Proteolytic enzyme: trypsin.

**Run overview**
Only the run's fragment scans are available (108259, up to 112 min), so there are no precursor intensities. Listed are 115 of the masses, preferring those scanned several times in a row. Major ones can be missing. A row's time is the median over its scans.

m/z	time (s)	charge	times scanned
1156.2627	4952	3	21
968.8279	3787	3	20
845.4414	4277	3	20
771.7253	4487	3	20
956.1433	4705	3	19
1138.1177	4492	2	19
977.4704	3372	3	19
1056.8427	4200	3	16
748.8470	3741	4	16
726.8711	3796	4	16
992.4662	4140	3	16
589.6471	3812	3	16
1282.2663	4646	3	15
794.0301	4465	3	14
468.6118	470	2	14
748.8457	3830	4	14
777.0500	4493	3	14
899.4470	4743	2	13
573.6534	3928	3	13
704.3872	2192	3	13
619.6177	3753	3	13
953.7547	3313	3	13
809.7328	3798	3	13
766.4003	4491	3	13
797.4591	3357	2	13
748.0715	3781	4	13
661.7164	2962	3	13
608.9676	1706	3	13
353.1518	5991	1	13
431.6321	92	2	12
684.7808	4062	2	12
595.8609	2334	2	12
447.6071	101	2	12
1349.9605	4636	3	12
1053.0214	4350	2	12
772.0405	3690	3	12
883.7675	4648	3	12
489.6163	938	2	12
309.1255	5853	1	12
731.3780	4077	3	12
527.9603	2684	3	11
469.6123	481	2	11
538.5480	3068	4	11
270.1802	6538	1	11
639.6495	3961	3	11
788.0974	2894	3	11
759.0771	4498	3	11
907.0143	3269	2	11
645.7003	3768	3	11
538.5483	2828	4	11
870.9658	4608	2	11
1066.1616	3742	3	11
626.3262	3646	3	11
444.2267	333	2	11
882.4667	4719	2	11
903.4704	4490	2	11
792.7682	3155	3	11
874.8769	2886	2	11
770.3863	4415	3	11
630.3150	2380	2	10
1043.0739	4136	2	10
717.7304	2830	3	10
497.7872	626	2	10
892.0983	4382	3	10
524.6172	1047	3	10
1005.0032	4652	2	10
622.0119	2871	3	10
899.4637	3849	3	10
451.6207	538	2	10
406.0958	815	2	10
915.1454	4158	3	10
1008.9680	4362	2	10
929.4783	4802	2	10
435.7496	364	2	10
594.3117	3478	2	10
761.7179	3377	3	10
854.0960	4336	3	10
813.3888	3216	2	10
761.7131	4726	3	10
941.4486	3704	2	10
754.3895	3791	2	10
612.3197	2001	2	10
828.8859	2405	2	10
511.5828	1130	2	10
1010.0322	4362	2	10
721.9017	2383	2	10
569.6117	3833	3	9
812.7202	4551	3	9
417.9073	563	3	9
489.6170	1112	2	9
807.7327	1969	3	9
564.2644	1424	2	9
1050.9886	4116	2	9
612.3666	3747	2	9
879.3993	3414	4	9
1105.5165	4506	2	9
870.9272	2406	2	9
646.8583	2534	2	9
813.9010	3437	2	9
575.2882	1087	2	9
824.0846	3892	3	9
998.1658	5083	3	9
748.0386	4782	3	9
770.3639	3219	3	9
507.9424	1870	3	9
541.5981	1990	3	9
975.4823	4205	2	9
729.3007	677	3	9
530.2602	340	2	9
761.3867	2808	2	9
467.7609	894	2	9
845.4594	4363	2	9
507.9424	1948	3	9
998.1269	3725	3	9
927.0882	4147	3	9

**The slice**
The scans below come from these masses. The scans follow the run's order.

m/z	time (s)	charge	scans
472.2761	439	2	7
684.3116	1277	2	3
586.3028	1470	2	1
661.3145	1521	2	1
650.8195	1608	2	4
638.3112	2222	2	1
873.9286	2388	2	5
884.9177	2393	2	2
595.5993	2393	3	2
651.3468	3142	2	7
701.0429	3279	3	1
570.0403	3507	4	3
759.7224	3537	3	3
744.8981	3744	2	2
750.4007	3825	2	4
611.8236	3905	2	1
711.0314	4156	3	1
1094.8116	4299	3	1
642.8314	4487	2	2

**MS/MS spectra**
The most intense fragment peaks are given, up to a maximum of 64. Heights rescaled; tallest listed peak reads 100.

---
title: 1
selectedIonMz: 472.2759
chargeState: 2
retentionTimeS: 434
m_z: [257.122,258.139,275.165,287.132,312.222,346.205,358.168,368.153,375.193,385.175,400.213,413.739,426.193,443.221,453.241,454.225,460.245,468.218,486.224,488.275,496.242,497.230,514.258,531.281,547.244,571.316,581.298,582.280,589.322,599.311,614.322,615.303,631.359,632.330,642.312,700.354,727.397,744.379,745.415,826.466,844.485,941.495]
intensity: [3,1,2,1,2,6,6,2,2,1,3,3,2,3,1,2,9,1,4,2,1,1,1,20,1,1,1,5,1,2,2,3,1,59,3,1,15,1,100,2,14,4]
Fragment ions:
275.17	y2+
346.21	y3+
460.25	y4+
531.28	y5+
632.33	y6+
745.42	y7+
844.49	y8+
312.22	b3+
258.14	y2-NH3+
443.22	y4-NH3+
514.26	y5-NH3+
614.32	y6-H2O+
615.30	y6-NH3+
727.40	y7-H2O+
826.47	y8-H2O+
413.74	y8-H2O++
257.12	internal ANA
287.13	internal TAN
358.17	internal TANA
400.21	internal LTAN
Interpretation: VVLTANAQK
P(correct): 0.99
Could also be: none close

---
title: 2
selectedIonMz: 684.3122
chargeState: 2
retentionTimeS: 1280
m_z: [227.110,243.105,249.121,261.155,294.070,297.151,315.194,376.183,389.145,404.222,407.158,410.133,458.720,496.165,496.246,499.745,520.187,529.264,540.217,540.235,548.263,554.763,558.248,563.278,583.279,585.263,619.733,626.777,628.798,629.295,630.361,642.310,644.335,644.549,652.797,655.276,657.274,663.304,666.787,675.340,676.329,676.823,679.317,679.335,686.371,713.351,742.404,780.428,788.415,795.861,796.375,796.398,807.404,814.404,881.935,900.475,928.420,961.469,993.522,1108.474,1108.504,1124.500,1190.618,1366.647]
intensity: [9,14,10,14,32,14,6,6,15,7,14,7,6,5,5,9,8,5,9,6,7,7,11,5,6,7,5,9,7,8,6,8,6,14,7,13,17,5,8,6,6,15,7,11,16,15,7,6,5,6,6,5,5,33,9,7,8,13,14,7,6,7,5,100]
Fragment ions:
407.16	y3+
655.28	y5+
642.31	b6+
713.35	b7+
814.40	b8+
961.47	b9+
389.15	y3-H2O+
496.25	b5-NH3+
796.40	b8-H2O+
Interpretation: ADAVREATFQME
P(correct): 0.65
Could also be: something unlisted (confidence 0.35)

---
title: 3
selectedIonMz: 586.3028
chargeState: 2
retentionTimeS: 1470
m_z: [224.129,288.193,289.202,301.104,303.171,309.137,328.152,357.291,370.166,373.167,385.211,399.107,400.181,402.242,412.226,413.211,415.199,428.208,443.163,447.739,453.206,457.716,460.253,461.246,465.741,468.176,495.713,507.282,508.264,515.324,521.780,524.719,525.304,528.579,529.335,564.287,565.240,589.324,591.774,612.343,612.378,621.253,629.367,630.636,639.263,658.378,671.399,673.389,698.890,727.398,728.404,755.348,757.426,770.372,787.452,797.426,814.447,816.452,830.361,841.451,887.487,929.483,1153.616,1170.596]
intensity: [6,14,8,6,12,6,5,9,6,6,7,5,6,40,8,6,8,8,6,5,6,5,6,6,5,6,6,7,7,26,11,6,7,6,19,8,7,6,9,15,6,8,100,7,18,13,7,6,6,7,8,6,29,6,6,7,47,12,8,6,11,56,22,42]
Fragment ions:
402.24	y3+
515.32	y4+
629.37	y5+
757.43	y6+
814.45	y7+
929.48	y8+
521.78	y9++
770.37	b7+
385.21	y3-NH3+
612.34	y5-NH3+
797.43	y7-NH3+
639.26	b6-H2O+
413.21	internal GQNI
Interpretation: ELDGQNINLR
P(correct): 0.99
Could also be: none close

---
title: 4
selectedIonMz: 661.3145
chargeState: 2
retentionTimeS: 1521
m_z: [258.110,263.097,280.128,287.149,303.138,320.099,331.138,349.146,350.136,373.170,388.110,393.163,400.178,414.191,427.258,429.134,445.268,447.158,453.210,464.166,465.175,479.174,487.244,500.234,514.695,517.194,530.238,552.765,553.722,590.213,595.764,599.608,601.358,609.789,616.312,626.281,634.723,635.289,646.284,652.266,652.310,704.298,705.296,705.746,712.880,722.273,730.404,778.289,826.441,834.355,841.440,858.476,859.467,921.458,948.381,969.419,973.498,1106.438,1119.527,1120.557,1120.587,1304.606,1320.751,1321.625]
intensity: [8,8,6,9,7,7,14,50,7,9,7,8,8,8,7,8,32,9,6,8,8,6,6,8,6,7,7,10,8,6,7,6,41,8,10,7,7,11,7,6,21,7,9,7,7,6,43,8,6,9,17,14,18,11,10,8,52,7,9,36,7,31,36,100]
Fragment ions:
445.27	y4+
601.36	y6+
730.40	y7+
858.48	y8+
973.50	y9+
487.24	y9++
1120.56	y10+
349.15	b3+
464.17	b4+
778.29	b7+
841.44	y8-NH3+
331.14	b3-H2O+
447.16	b4-NH3+
652.31	precursor-H2O++
1321.63	precursor+
Interpretation: NSFDQEGVQLGK
P(correct): 0.99
Could also be: none close

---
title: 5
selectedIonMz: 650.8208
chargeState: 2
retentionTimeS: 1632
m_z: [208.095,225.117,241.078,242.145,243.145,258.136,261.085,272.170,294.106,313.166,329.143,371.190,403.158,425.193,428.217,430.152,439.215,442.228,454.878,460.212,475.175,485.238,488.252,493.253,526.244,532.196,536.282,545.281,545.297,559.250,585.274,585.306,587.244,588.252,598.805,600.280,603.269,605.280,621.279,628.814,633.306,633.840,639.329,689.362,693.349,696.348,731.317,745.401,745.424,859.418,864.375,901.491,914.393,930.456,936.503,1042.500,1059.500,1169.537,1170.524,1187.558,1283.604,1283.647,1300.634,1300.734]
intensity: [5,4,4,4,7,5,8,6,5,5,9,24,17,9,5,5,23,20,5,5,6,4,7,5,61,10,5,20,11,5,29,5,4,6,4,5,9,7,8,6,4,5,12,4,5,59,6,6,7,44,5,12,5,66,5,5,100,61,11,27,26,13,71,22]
Fragment ions:
439.22	y3+
526.24	y4+
639.33	y5+
696.35	y6+
859.42	y7+
930.46	y8+
1059.50	y9+
1187.56	y10+
242.15	b2+
371.19	b3+
442.23	b4+
605.28	b5+
1169.54	y10-H2O+
1170.52	y10-NH3+
585.27	y10-H2O++
425.19	b4-NH3+
588.25	b5-NH3+
1300.63	precursor+
329.14	internal QEA
Interpretation: LQEAYGLSYEK
P(correct): 0.99
Could also be: none close

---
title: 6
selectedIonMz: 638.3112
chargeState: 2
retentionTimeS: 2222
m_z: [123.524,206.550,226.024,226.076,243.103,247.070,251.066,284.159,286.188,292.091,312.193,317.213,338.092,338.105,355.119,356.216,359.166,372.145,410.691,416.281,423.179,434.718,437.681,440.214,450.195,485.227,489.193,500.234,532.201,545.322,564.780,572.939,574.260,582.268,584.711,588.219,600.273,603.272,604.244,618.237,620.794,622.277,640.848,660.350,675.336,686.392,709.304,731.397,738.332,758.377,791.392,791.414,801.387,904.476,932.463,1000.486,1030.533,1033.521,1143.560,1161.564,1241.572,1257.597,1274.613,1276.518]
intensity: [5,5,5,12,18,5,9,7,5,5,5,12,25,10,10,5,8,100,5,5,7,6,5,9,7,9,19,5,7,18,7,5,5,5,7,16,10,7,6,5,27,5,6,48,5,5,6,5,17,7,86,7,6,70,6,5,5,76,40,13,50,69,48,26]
Fragment ions:
317.21	y3+
416.28	y4+
545.32	y5+
660.35	y6+
791.39	y7+
904.48	y8+
1033.52	y9+
1161.56	y10+
243.10	b2+
372.15	b3+
485.23	b4+
1143.56	y10-H2O+
226.08	b2-NH3+
355.12	b3-NH3+
247.07	internal MD
489.19	internal EIMD
Interpretation: NQEIMDEVGIK
P(correct): 0.99
Could also be: none close

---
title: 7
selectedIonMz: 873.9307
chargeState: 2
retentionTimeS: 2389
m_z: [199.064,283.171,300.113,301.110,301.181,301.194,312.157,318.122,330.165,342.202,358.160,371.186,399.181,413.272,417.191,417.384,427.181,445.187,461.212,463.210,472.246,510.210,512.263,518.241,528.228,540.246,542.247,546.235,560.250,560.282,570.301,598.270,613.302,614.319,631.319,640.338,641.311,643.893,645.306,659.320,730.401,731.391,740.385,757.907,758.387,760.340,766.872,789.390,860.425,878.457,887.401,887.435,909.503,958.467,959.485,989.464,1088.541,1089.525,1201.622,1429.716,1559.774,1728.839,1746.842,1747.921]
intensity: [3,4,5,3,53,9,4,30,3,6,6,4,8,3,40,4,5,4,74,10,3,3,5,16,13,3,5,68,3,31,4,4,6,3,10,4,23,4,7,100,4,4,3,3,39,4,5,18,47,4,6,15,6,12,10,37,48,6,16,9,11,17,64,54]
Fragment ions:
301.18	y3+
461.21	y4+
560.28	y5+
789.39	y7+
860.43	y8+
989.46	y9+
1088.54	y10+
1201.62	y11+
1429.72	y13+
318.12	b3+
417.19	b4+
546.24	b5+
659.32	b6+
758.39	b7+
887.44	b8+
958.47	b9+
300.11	b3-H2O+
399.18	b4-H2O+
528.23	b5-H2O+
641.31	b6-H2O+
740.39	b7-H2O+
518.24	a5+
1746.84	precursor+
342.20	internal VEI
358.16	internal EVE
445.19	internal SEVE
Interpretation: TSEVEIVEAQTVC[+57.0215]PGK
P(correct): 0.99
Could also be: none close

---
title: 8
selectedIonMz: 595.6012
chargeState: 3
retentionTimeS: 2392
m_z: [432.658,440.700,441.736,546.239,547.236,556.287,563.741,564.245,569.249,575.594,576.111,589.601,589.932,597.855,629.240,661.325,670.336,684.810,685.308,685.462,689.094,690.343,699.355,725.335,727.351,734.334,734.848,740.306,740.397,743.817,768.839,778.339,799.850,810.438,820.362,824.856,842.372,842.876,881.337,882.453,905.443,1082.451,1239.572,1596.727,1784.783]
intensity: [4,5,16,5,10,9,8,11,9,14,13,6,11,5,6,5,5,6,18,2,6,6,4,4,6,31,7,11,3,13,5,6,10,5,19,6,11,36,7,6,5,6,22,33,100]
Fragment ions:
661.33	y6+
563.74	y10++
1239.57	y11+
684.81	y12++
734.33	y13++
1596.73	y14+
842.37	y15++
546.24	b5+
725.34	y13-H2O++
740.40	b7-H2O+
589.60	precursor-H2O+++
589.93	precursor-NH3+++
1784.78	precursor+
564.25	y10++ isotope
Interpretation: TSEVEIVEAQTVC[+57.0215]PGK plus a calcium ion in place of two protons (+37.947 Da), site not determined
P(correct): 0.40
Could also be: something unlisted (confidence 0.60)

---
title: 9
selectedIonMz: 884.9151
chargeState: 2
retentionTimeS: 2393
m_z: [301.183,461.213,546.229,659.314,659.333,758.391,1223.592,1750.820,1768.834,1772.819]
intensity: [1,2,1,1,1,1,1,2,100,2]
Fragment ions:
301.18	y3+
461.21	y4+
1223.59	y11+
546.23	b5+
659.31	b6+
758.39	b7+
Interpretation: TSEVEIVEAQTVC[+57.0215]PGK, carrying a sodium ion in place of a proton (+21.982 Da) at an undetermined site
P(correct): 0.40
Could also be: something unlisted (confidence 0.60)

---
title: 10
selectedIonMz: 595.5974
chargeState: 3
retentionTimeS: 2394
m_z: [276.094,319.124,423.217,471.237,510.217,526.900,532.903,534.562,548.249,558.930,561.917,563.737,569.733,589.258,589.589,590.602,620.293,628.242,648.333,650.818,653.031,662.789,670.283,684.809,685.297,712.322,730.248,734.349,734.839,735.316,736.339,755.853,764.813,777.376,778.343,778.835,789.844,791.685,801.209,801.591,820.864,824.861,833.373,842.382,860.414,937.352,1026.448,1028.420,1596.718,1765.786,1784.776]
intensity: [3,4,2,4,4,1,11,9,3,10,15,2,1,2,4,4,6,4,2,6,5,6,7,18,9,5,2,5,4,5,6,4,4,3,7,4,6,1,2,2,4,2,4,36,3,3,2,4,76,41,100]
Fragment ions: none
Interpretation: unidentified

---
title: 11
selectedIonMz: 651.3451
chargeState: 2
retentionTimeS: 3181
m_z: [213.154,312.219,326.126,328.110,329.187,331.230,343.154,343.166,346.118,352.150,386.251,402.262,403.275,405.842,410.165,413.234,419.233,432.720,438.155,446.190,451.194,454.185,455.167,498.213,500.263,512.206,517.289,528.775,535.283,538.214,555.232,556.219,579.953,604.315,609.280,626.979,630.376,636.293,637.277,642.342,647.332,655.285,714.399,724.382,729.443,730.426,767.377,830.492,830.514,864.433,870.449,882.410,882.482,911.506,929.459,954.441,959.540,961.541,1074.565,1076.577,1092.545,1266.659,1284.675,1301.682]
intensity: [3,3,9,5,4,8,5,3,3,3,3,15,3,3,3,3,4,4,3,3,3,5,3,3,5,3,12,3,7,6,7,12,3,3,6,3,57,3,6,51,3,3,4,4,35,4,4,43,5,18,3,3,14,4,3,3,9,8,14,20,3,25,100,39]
Fragment ions:
331.23	y3+
402.26	y4+
517.29	y5+
630.38	y6+
729.44	y7+
830.49	y8+
959.54	y9+
1074.57	y10+
343.17	b3+
500.26	y5-NH3+
528.78	y10-H2O++
326.13	b3-NH3+
454.19	b4-H2O+
455.17	b4-NH3+
555.23	b5-H2O+
556.22	b5-NH3+
655.29	b6-NH3+
767.38	b7-H2O+
882.41	b8-H2O+
954.44	b9-NH3+
642.34	precursor-H2O++
1301.68	precursor+
413.23	internal LDAL
Interpretation: QVDETVLDALAK
P(correct): 0.99
Could also be: none close

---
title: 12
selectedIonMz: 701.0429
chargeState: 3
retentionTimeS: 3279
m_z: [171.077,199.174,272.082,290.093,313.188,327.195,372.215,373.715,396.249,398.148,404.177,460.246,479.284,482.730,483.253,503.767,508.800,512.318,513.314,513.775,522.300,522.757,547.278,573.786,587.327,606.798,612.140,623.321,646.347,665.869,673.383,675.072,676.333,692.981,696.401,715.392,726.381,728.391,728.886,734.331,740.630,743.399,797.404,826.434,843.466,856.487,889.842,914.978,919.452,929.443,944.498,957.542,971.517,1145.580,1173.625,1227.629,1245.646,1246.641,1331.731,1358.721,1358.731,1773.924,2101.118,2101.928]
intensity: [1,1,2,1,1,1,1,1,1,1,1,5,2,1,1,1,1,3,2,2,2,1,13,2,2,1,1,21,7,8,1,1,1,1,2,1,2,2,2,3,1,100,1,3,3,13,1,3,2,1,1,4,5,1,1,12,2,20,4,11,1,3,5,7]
Fragment ions:
460.25	y4+
547.28	y5+
646.35	y6+
743.40	y7+
856.49	y8+
971.52	y9+
1145.58	y11+
944.50	y18++
327.20	b3+
512.32	b5+
696.40	b7+
843.47	b8+
522.30	b10++
1245.65	b12+
623.32	b12++
1358.73	b13+
728.39	b14++
726.38	y7-NH3+
826.43	b8-NH3+
513.78	b10-NH3++
1227.63	b12-H2O+
2101.12	precursor+
728.89	b14++ isotope
Interpretation: VNIGKPSFISSDIPVSGEVR
P(correct): 0.99
Could also be: none close

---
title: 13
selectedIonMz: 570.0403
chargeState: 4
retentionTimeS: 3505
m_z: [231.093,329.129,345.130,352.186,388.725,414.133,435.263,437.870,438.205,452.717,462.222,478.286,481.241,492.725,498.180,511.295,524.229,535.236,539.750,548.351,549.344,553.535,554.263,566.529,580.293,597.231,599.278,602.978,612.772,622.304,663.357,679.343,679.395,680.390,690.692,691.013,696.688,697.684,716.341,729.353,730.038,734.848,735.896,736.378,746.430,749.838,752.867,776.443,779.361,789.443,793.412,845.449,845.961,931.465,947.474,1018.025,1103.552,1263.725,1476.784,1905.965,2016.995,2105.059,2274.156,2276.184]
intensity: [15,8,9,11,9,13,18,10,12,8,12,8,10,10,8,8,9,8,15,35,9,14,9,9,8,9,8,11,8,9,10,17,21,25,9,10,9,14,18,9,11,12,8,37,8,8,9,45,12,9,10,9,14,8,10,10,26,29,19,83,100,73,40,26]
Fragment ions:
435.26	y3+
548.35	y4+
679.40	y5+
776.44	y6+
388.73	y6++
1476.78	y11+
845.45	y13++
1905.97	y15+
2105.06	y17+
1103.55	y18++
2017.00	y16-NH3+
Interpretation: ATAQTDNVHRPFYPMLIFR
P(correct): 0.99
Could also be: none close

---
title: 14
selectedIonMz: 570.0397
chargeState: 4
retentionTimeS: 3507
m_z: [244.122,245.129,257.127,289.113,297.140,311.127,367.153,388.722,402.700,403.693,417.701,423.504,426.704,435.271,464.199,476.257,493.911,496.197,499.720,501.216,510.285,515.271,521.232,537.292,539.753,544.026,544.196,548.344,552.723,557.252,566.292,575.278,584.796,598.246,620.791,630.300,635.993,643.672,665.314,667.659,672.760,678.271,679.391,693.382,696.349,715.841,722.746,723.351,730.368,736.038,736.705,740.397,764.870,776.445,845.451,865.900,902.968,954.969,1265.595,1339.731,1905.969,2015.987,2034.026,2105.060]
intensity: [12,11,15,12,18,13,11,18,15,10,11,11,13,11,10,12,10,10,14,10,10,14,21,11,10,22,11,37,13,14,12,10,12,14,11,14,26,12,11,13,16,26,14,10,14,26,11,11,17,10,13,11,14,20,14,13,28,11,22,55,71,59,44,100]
The same precursor as scan 13 and at about the same time. Recurring here: scan 13's y3+, y5+, y6+, y6++, y13++, y15+ and y17+.
Fragment ions:
435.27	y3+
679.39	y5+
776.45	y6+
388.72	y6++
1339.73	y10+
845.45	y13++
902.97	y14++
1905.97	y15+
635.99	y15+++
2034.03	y16+
2105.06	y17+
736.04	y18+++
245.13	internal PF
Interpretation: ATAQTDNVHRPFYPMLIFR
P(correct): 0.99
Could also be: none close

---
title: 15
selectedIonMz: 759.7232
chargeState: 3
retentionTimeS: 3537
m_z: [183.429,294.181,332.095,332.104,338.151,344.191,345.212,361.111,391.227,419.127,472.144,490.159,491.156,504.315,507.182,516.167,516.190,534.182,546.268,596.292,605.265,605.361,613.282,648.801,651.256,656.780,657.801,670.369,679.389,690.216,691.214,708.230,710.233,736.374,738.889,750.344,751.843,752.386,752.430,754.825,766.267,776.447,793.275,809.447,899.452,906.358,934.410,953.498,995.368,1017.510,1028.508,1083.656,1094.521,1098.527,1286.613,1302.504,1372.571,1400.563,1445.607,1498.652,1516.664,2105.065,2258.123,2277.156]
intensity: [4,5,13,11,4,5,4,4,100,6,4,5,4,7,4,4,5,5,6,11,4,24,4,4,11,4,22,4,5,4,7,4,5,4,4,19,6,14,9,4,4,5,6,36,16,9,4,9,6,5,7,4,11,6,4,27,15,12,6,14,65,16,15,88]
Same neutral mass as scan 13, at another charge. The peaks in common include that scan's y5+, y6+ and y17+.
Fragment ions:
679.39	y5+
776.45	y6+
670.37	y10++
738.89	y11++
953.50	y15++
1017.51	y16++
2105.07	y17+
1094.52	b10+
596.29	b11++
Interpretation: ATAQTDNVHRPFYPMLIFR
P(correct): 0.90
Could also be: none close

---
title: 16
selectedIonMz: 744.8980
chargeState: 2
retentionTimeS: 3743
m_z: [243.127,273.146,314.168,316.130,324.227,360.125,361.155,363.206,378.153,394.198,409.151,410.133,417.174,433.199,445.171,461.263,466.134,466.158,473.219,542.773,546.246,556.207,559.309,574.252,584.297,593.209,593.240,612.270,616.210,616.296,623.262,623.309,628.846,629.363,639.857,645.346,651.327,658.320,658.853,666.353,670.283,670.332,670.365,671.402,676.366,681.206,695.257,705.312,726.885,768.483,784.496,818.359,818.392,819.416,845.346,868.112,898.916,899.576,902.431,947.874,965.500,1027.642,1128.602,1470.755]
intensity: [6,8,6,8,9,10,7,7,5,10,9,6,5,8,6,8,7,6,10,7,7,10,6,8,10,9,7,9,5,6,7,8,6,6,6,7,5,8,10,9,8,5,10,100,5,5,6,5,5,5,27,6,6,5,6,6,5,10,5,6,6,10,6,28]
Fragment ions:
461.26	y5+
671.40	y7+
784.50	y8+
628.85	y12++
705.31	b6+
818.39	b7+
670.37	y13-H2O++
316.13	b3-H2O+
445.17	b4-H2O+
324.23	internal LLP
473.22	internal TEEL
Interpretation: MTTEELLPLVASGK
P(correct): 0.90
Could also be: none close

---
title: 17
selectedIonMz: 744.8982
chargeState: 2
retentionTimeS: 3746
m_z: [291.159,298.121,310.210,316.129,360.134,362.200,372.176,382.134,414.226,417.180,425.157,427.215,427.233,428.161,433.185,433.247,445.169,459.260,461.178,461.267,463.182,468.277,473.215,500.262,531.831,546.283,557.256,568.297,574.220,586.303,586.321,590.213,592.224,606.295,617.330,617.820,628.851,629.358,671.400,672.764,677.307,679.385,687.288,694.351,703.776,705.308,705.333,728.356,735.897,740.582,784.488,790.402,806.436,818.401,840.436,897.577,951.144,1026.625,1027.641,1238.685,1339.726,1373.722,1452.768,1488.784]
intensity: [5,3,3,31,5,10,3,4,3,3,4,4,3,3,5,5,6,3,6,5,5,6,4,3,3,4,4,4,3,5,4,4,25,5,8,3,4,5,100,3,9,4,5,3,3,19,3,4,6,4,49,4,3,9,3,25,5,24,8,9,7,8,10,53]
The same precursor as scan 16 and at about the same time. Shared peaks include scan 16's b6+, b7+, y5+, y7+, y8+ and y12++.
Fragment ions:
291.16	y3+
362.20	y4+
461.27	y5+
671.40	y7+
784.49	y8+
897.58	y9+
1026.63	y10+
628.85	y12++
679.39	y13++
463.18	b4+
592.22	b5+
705.31	b6+
818.40	b7+
1238.69	y12-H2O+
1339.73	y13-H2O+
316.13	b3-H2O+
445.17	b4-H2O+
574.22	b5-H2O+
687.29	b6-H2O+
735.90	precursor-H2O++
1488.78	precursor+
310.21	internal PLV
372.18	internal EEL
468.28	internal PLVAS
629.36	y12++ isotope
Interpretation: MTTEELLPLVASGK
P(correct): 0.99
Could also be: none close

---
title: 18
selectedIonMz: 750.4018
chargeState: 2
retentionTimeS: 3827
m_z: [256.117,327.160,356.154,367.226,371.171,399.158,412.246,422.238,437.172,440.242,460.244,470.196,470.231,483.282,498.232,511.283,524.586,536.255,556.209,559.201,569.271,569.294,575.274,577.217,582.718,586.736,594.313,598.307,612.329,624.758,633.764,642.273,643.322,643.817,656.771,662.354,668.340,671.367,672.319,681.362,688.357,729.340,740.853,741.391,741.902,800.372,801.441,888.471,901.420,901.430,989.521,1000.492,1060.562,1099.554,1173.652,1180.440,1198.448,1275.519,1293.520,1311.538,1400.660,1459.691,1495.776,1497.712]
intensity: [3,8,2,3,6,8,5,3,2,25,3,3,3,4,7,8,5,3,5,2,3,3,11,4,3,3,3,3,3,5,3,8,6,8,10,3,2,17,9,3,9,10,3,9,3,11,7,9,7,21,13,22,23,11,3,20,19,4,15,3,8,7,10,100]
Fragment ions:
460.24	y4+
575.27	y5+
688.36	y6+
801.44	y7+
888.47	y8+
989.52	y9+
1060.56	y10+
671.37	y13++
327.16	b4+
440.24	b5+
511.28	b6+
612.33	b7+
422.24	b5-H2O+
594.31	b7-H2O+
741.39	precursor-H2O++
Interpretation: TGPAIATSLIDLGDR
P(correct): 0.99
Could also be: none close

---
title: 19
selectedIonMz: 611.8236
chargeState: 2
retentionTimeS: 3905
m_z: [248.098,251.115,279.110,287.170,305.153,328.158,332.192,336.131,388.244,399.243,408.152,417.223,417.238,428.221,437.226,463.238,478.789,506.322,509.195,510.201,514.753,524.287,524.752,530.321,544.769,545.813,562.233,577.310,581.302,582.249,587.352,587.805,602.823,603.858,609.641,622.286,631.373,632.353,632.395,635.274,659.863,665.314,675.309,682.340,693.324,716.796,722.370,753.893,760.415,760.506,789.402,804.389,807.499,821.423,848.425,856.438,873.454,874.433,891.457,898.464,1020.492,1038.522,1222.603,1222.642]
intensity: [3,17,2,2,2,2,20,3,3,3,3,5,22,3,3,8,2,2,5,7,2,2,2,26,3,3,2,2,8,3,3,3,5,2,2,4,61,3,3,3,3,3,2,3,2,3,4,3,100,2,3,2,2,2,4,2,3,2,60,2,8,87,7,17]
Fragment ions:
417.24	y3+
530.32	y4+
631.37	y5+
760.42	y6+
891.46	y7+
1038.52	y8+
332.19	b3+
463.24	b4+
693.32	b6+
873.45	y7-H2O+
874.43	y7-NH3+
437.23	y7-H2O++
675.31	b6-H2O+
602.82	precursor-H2O++
1222.64	precursor+
Interpretation: ALFMETLIER
P(correct): 0.99
Could also be: none close

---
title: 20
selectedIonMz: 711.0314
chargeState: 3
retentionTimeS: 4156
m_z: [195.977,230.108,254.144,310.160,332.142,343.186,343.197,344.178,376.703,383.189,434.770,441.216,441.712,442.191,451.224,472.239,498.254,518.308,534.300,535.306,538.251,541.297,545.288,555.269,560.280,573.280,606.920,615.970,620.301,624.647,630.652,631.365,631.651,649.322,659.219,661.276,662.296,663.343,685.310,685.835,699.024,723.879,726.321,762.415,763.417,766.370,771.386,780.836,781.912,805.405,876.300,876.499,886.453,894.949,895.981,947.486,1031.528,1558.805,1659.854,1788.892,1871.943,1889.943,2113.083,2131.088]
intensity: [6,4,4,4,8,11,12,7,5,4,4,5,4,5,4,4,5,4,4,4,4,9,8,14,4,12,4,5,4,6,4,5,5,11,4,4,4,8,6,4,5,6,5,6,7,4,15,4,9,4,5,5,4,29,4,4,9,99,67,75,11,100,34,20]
Fragment ions:
534.30	y4+
649.32	y5+
762.42	y6+
560.28	y9++
1558.81	y13+
1659.85	y14+
1788.89	y15+
894.95	y15++
1889.94	y16+
630.65	y16+++
343.20	b4+
472.24	b5+
573.28	b6+
771.39	y13-NH3++
886.45	y15-NH3++
1871.94	y16-H2O+
555.27	b6-H2O+
545.29	a6+
2131.09	precursor+
332.14	internal TET
344.18	internal ITE
Interpretation: AGITETPQTLEDLLDVC[+57.0215]KK
P(correct): 0.90
Could also be: none close

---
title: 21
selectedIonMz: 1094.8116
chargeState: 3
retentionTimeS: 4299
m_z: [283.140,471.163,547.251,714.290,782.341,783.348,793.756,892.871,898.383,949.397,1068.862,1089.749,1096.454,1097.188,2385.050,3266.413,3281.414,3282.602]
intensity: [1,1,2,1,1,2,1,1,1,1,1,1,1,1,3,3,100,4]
Fragment ions:
547.25	y9++
782.34	y14++
471.16	b3+
898.38	b7+
283.14	a2+
3281.41	precursor+
Interpretation: YFC[+57.0215]LENAPQFLDGYPNDGSC[+57.0215]MVDPDTKK selected as M+1
P(correct): 0.55
Could also be: something unlisted (confidence 0.45)

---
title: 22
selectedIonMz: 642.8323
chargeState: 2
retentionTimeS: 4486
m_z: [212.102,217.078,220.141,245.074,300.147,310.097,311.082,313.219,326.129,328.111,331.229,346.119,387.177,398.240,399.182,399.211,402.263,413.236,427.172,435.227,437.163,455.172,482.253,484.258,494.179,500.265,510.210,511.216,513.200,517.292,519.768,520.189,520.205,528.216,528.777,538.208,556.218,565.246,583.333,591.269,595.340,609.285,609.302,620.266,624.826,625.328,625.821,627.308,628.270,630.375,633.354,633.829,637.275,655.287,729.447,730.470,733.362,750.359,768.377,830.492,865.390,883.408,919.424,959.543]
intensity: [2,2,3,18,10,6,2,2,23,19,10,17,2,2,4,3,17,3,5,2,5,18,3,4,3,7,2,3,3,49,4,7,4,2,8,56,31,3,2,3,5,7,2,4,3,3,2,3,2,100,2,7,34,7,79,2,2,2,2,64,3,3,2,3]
Compared with scan 11, this peptide measures about 17.03 Da lighter. The peaks in common include that scan's y3+, y4+, y5+, y6+, y7+, y8+ and y9+.
Fragment ions:
331.23	y3+
402.26	y4+
517.29	y5+
630.38	y6+
729.45	y7+
830.49	y8+
959.54	y9+
326.13	b3+
455.17	b4+
556.22	b5+
655.29	b6+
768.38	b7+
883.41	b8+
313.22	y3-H2O+
500.27	y5-NH3+
528.78	y10-H2O++
437.16	b4-H2O+
538.21	b5-H2O+
637.28	b6-H2O+
750.36	b7-H2O+
865.39	b8-H2O+
633.83	precursor-H2O++
217.08	internal DE-CO
245.07	internal DE
328.11	internal DET-H2O
346.12	internal DET
413.24	internal LDAL
Interpretation: [-17.0265]-QVDETVLDALAK
P(correct): 0.99
Could also be: none close

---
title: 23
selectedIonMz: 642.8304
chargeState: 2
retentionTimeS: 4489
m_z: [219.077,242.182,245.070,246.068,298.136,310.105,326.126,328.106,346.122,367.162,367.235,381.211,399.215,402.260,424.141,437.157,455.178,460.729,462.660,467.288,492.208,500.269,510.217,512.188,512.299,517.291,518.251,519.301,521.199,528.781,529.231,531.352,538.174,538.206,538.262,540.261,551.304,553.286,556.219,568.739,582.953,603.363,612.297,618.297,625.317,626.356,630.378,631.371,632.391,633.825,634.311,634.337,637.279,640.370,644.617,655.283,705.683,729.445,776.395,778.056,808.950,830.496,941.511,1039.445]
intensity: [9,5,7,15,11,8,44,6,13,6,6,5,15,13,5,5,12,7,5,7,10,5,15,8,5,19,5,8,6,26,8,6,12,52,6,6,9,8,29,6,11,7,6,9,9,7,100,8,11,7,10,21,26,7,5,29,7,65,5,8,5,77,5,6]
The same precursor as scan 22 and at about the same time. The peaks in common include scan 22's b4+, b5+, b6+, y4+, y5+, y6+, y7+ and y8+.
Fragment ions:
402.26	y4+
517.29	y5+
630.38	y6+
729.45	y7+
830.50	y8+
326.13	b3+
455.18	b4+
556.22	b5+
655.28	b6+
500.27	y5-NH3+
941.51	y9-H2O+
528.78	y10-H2O++
437.16	b4-H2O+
538.21	b5-H2O+
637.28	b6-H2O+
298.14	a3+
633.83	precursor-H2O++
634.34	precursor-NH3++
346.12	internal DET
Interpretation: [-17.0265]-QVDETVLDALAK
P(correct): 0.90
Could also be: none close

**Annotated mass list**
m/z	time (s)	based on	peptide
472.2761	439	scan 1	VVLTANAQK
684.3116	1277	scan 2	ADAVREATFQME (uncertain)
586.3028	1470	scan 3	ELDGQNINLR
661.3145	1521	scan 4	NSFDQEGVQLGK
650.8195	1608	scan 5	LQEAYGLSYEK
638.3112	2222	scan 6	NQEIMDEVGIK
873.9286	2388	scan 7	TSEVEIVEAQTVC[+57.0215]PGK
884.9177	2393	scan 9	TSEVEIVEAQTVC[+57.0215]PGK and a sodium ion in place of a proton (+21.982 Da), position not fixed by the fragments (only a guess)
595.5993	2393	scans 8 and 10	TSEVEIVEAQTVC[+57.0215]PGK and a calcium ion in place of two protons (+37.947 Da), position not fixed by the fragments (only a guess)
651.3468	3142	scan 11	QVDETVLDALAK
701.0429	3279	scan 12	VNIGKPSFISSDIPVSGEVR
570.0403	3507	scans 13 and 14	ATAQTDNVHRPFYPMLIFR
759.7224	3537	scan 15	ATAQTDNVHRPFYPMLIFR
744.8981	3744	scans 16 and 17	MTTEELLPLVASGK
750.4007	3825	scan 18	TGPAIATSLIDLGDR
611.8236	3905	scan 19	ALFMETLIER
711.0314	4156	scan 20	AGITETPQTLEDLLDVC[+57.0215]KK
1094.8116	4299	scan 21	YFC[+57.0215]LENAPQFLDGYPNDGSC[+57.0215]MVDPDTKK selected as M+1 (uncertain)
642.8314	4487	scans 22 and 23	[-17.0265]-QVDETVLDALAK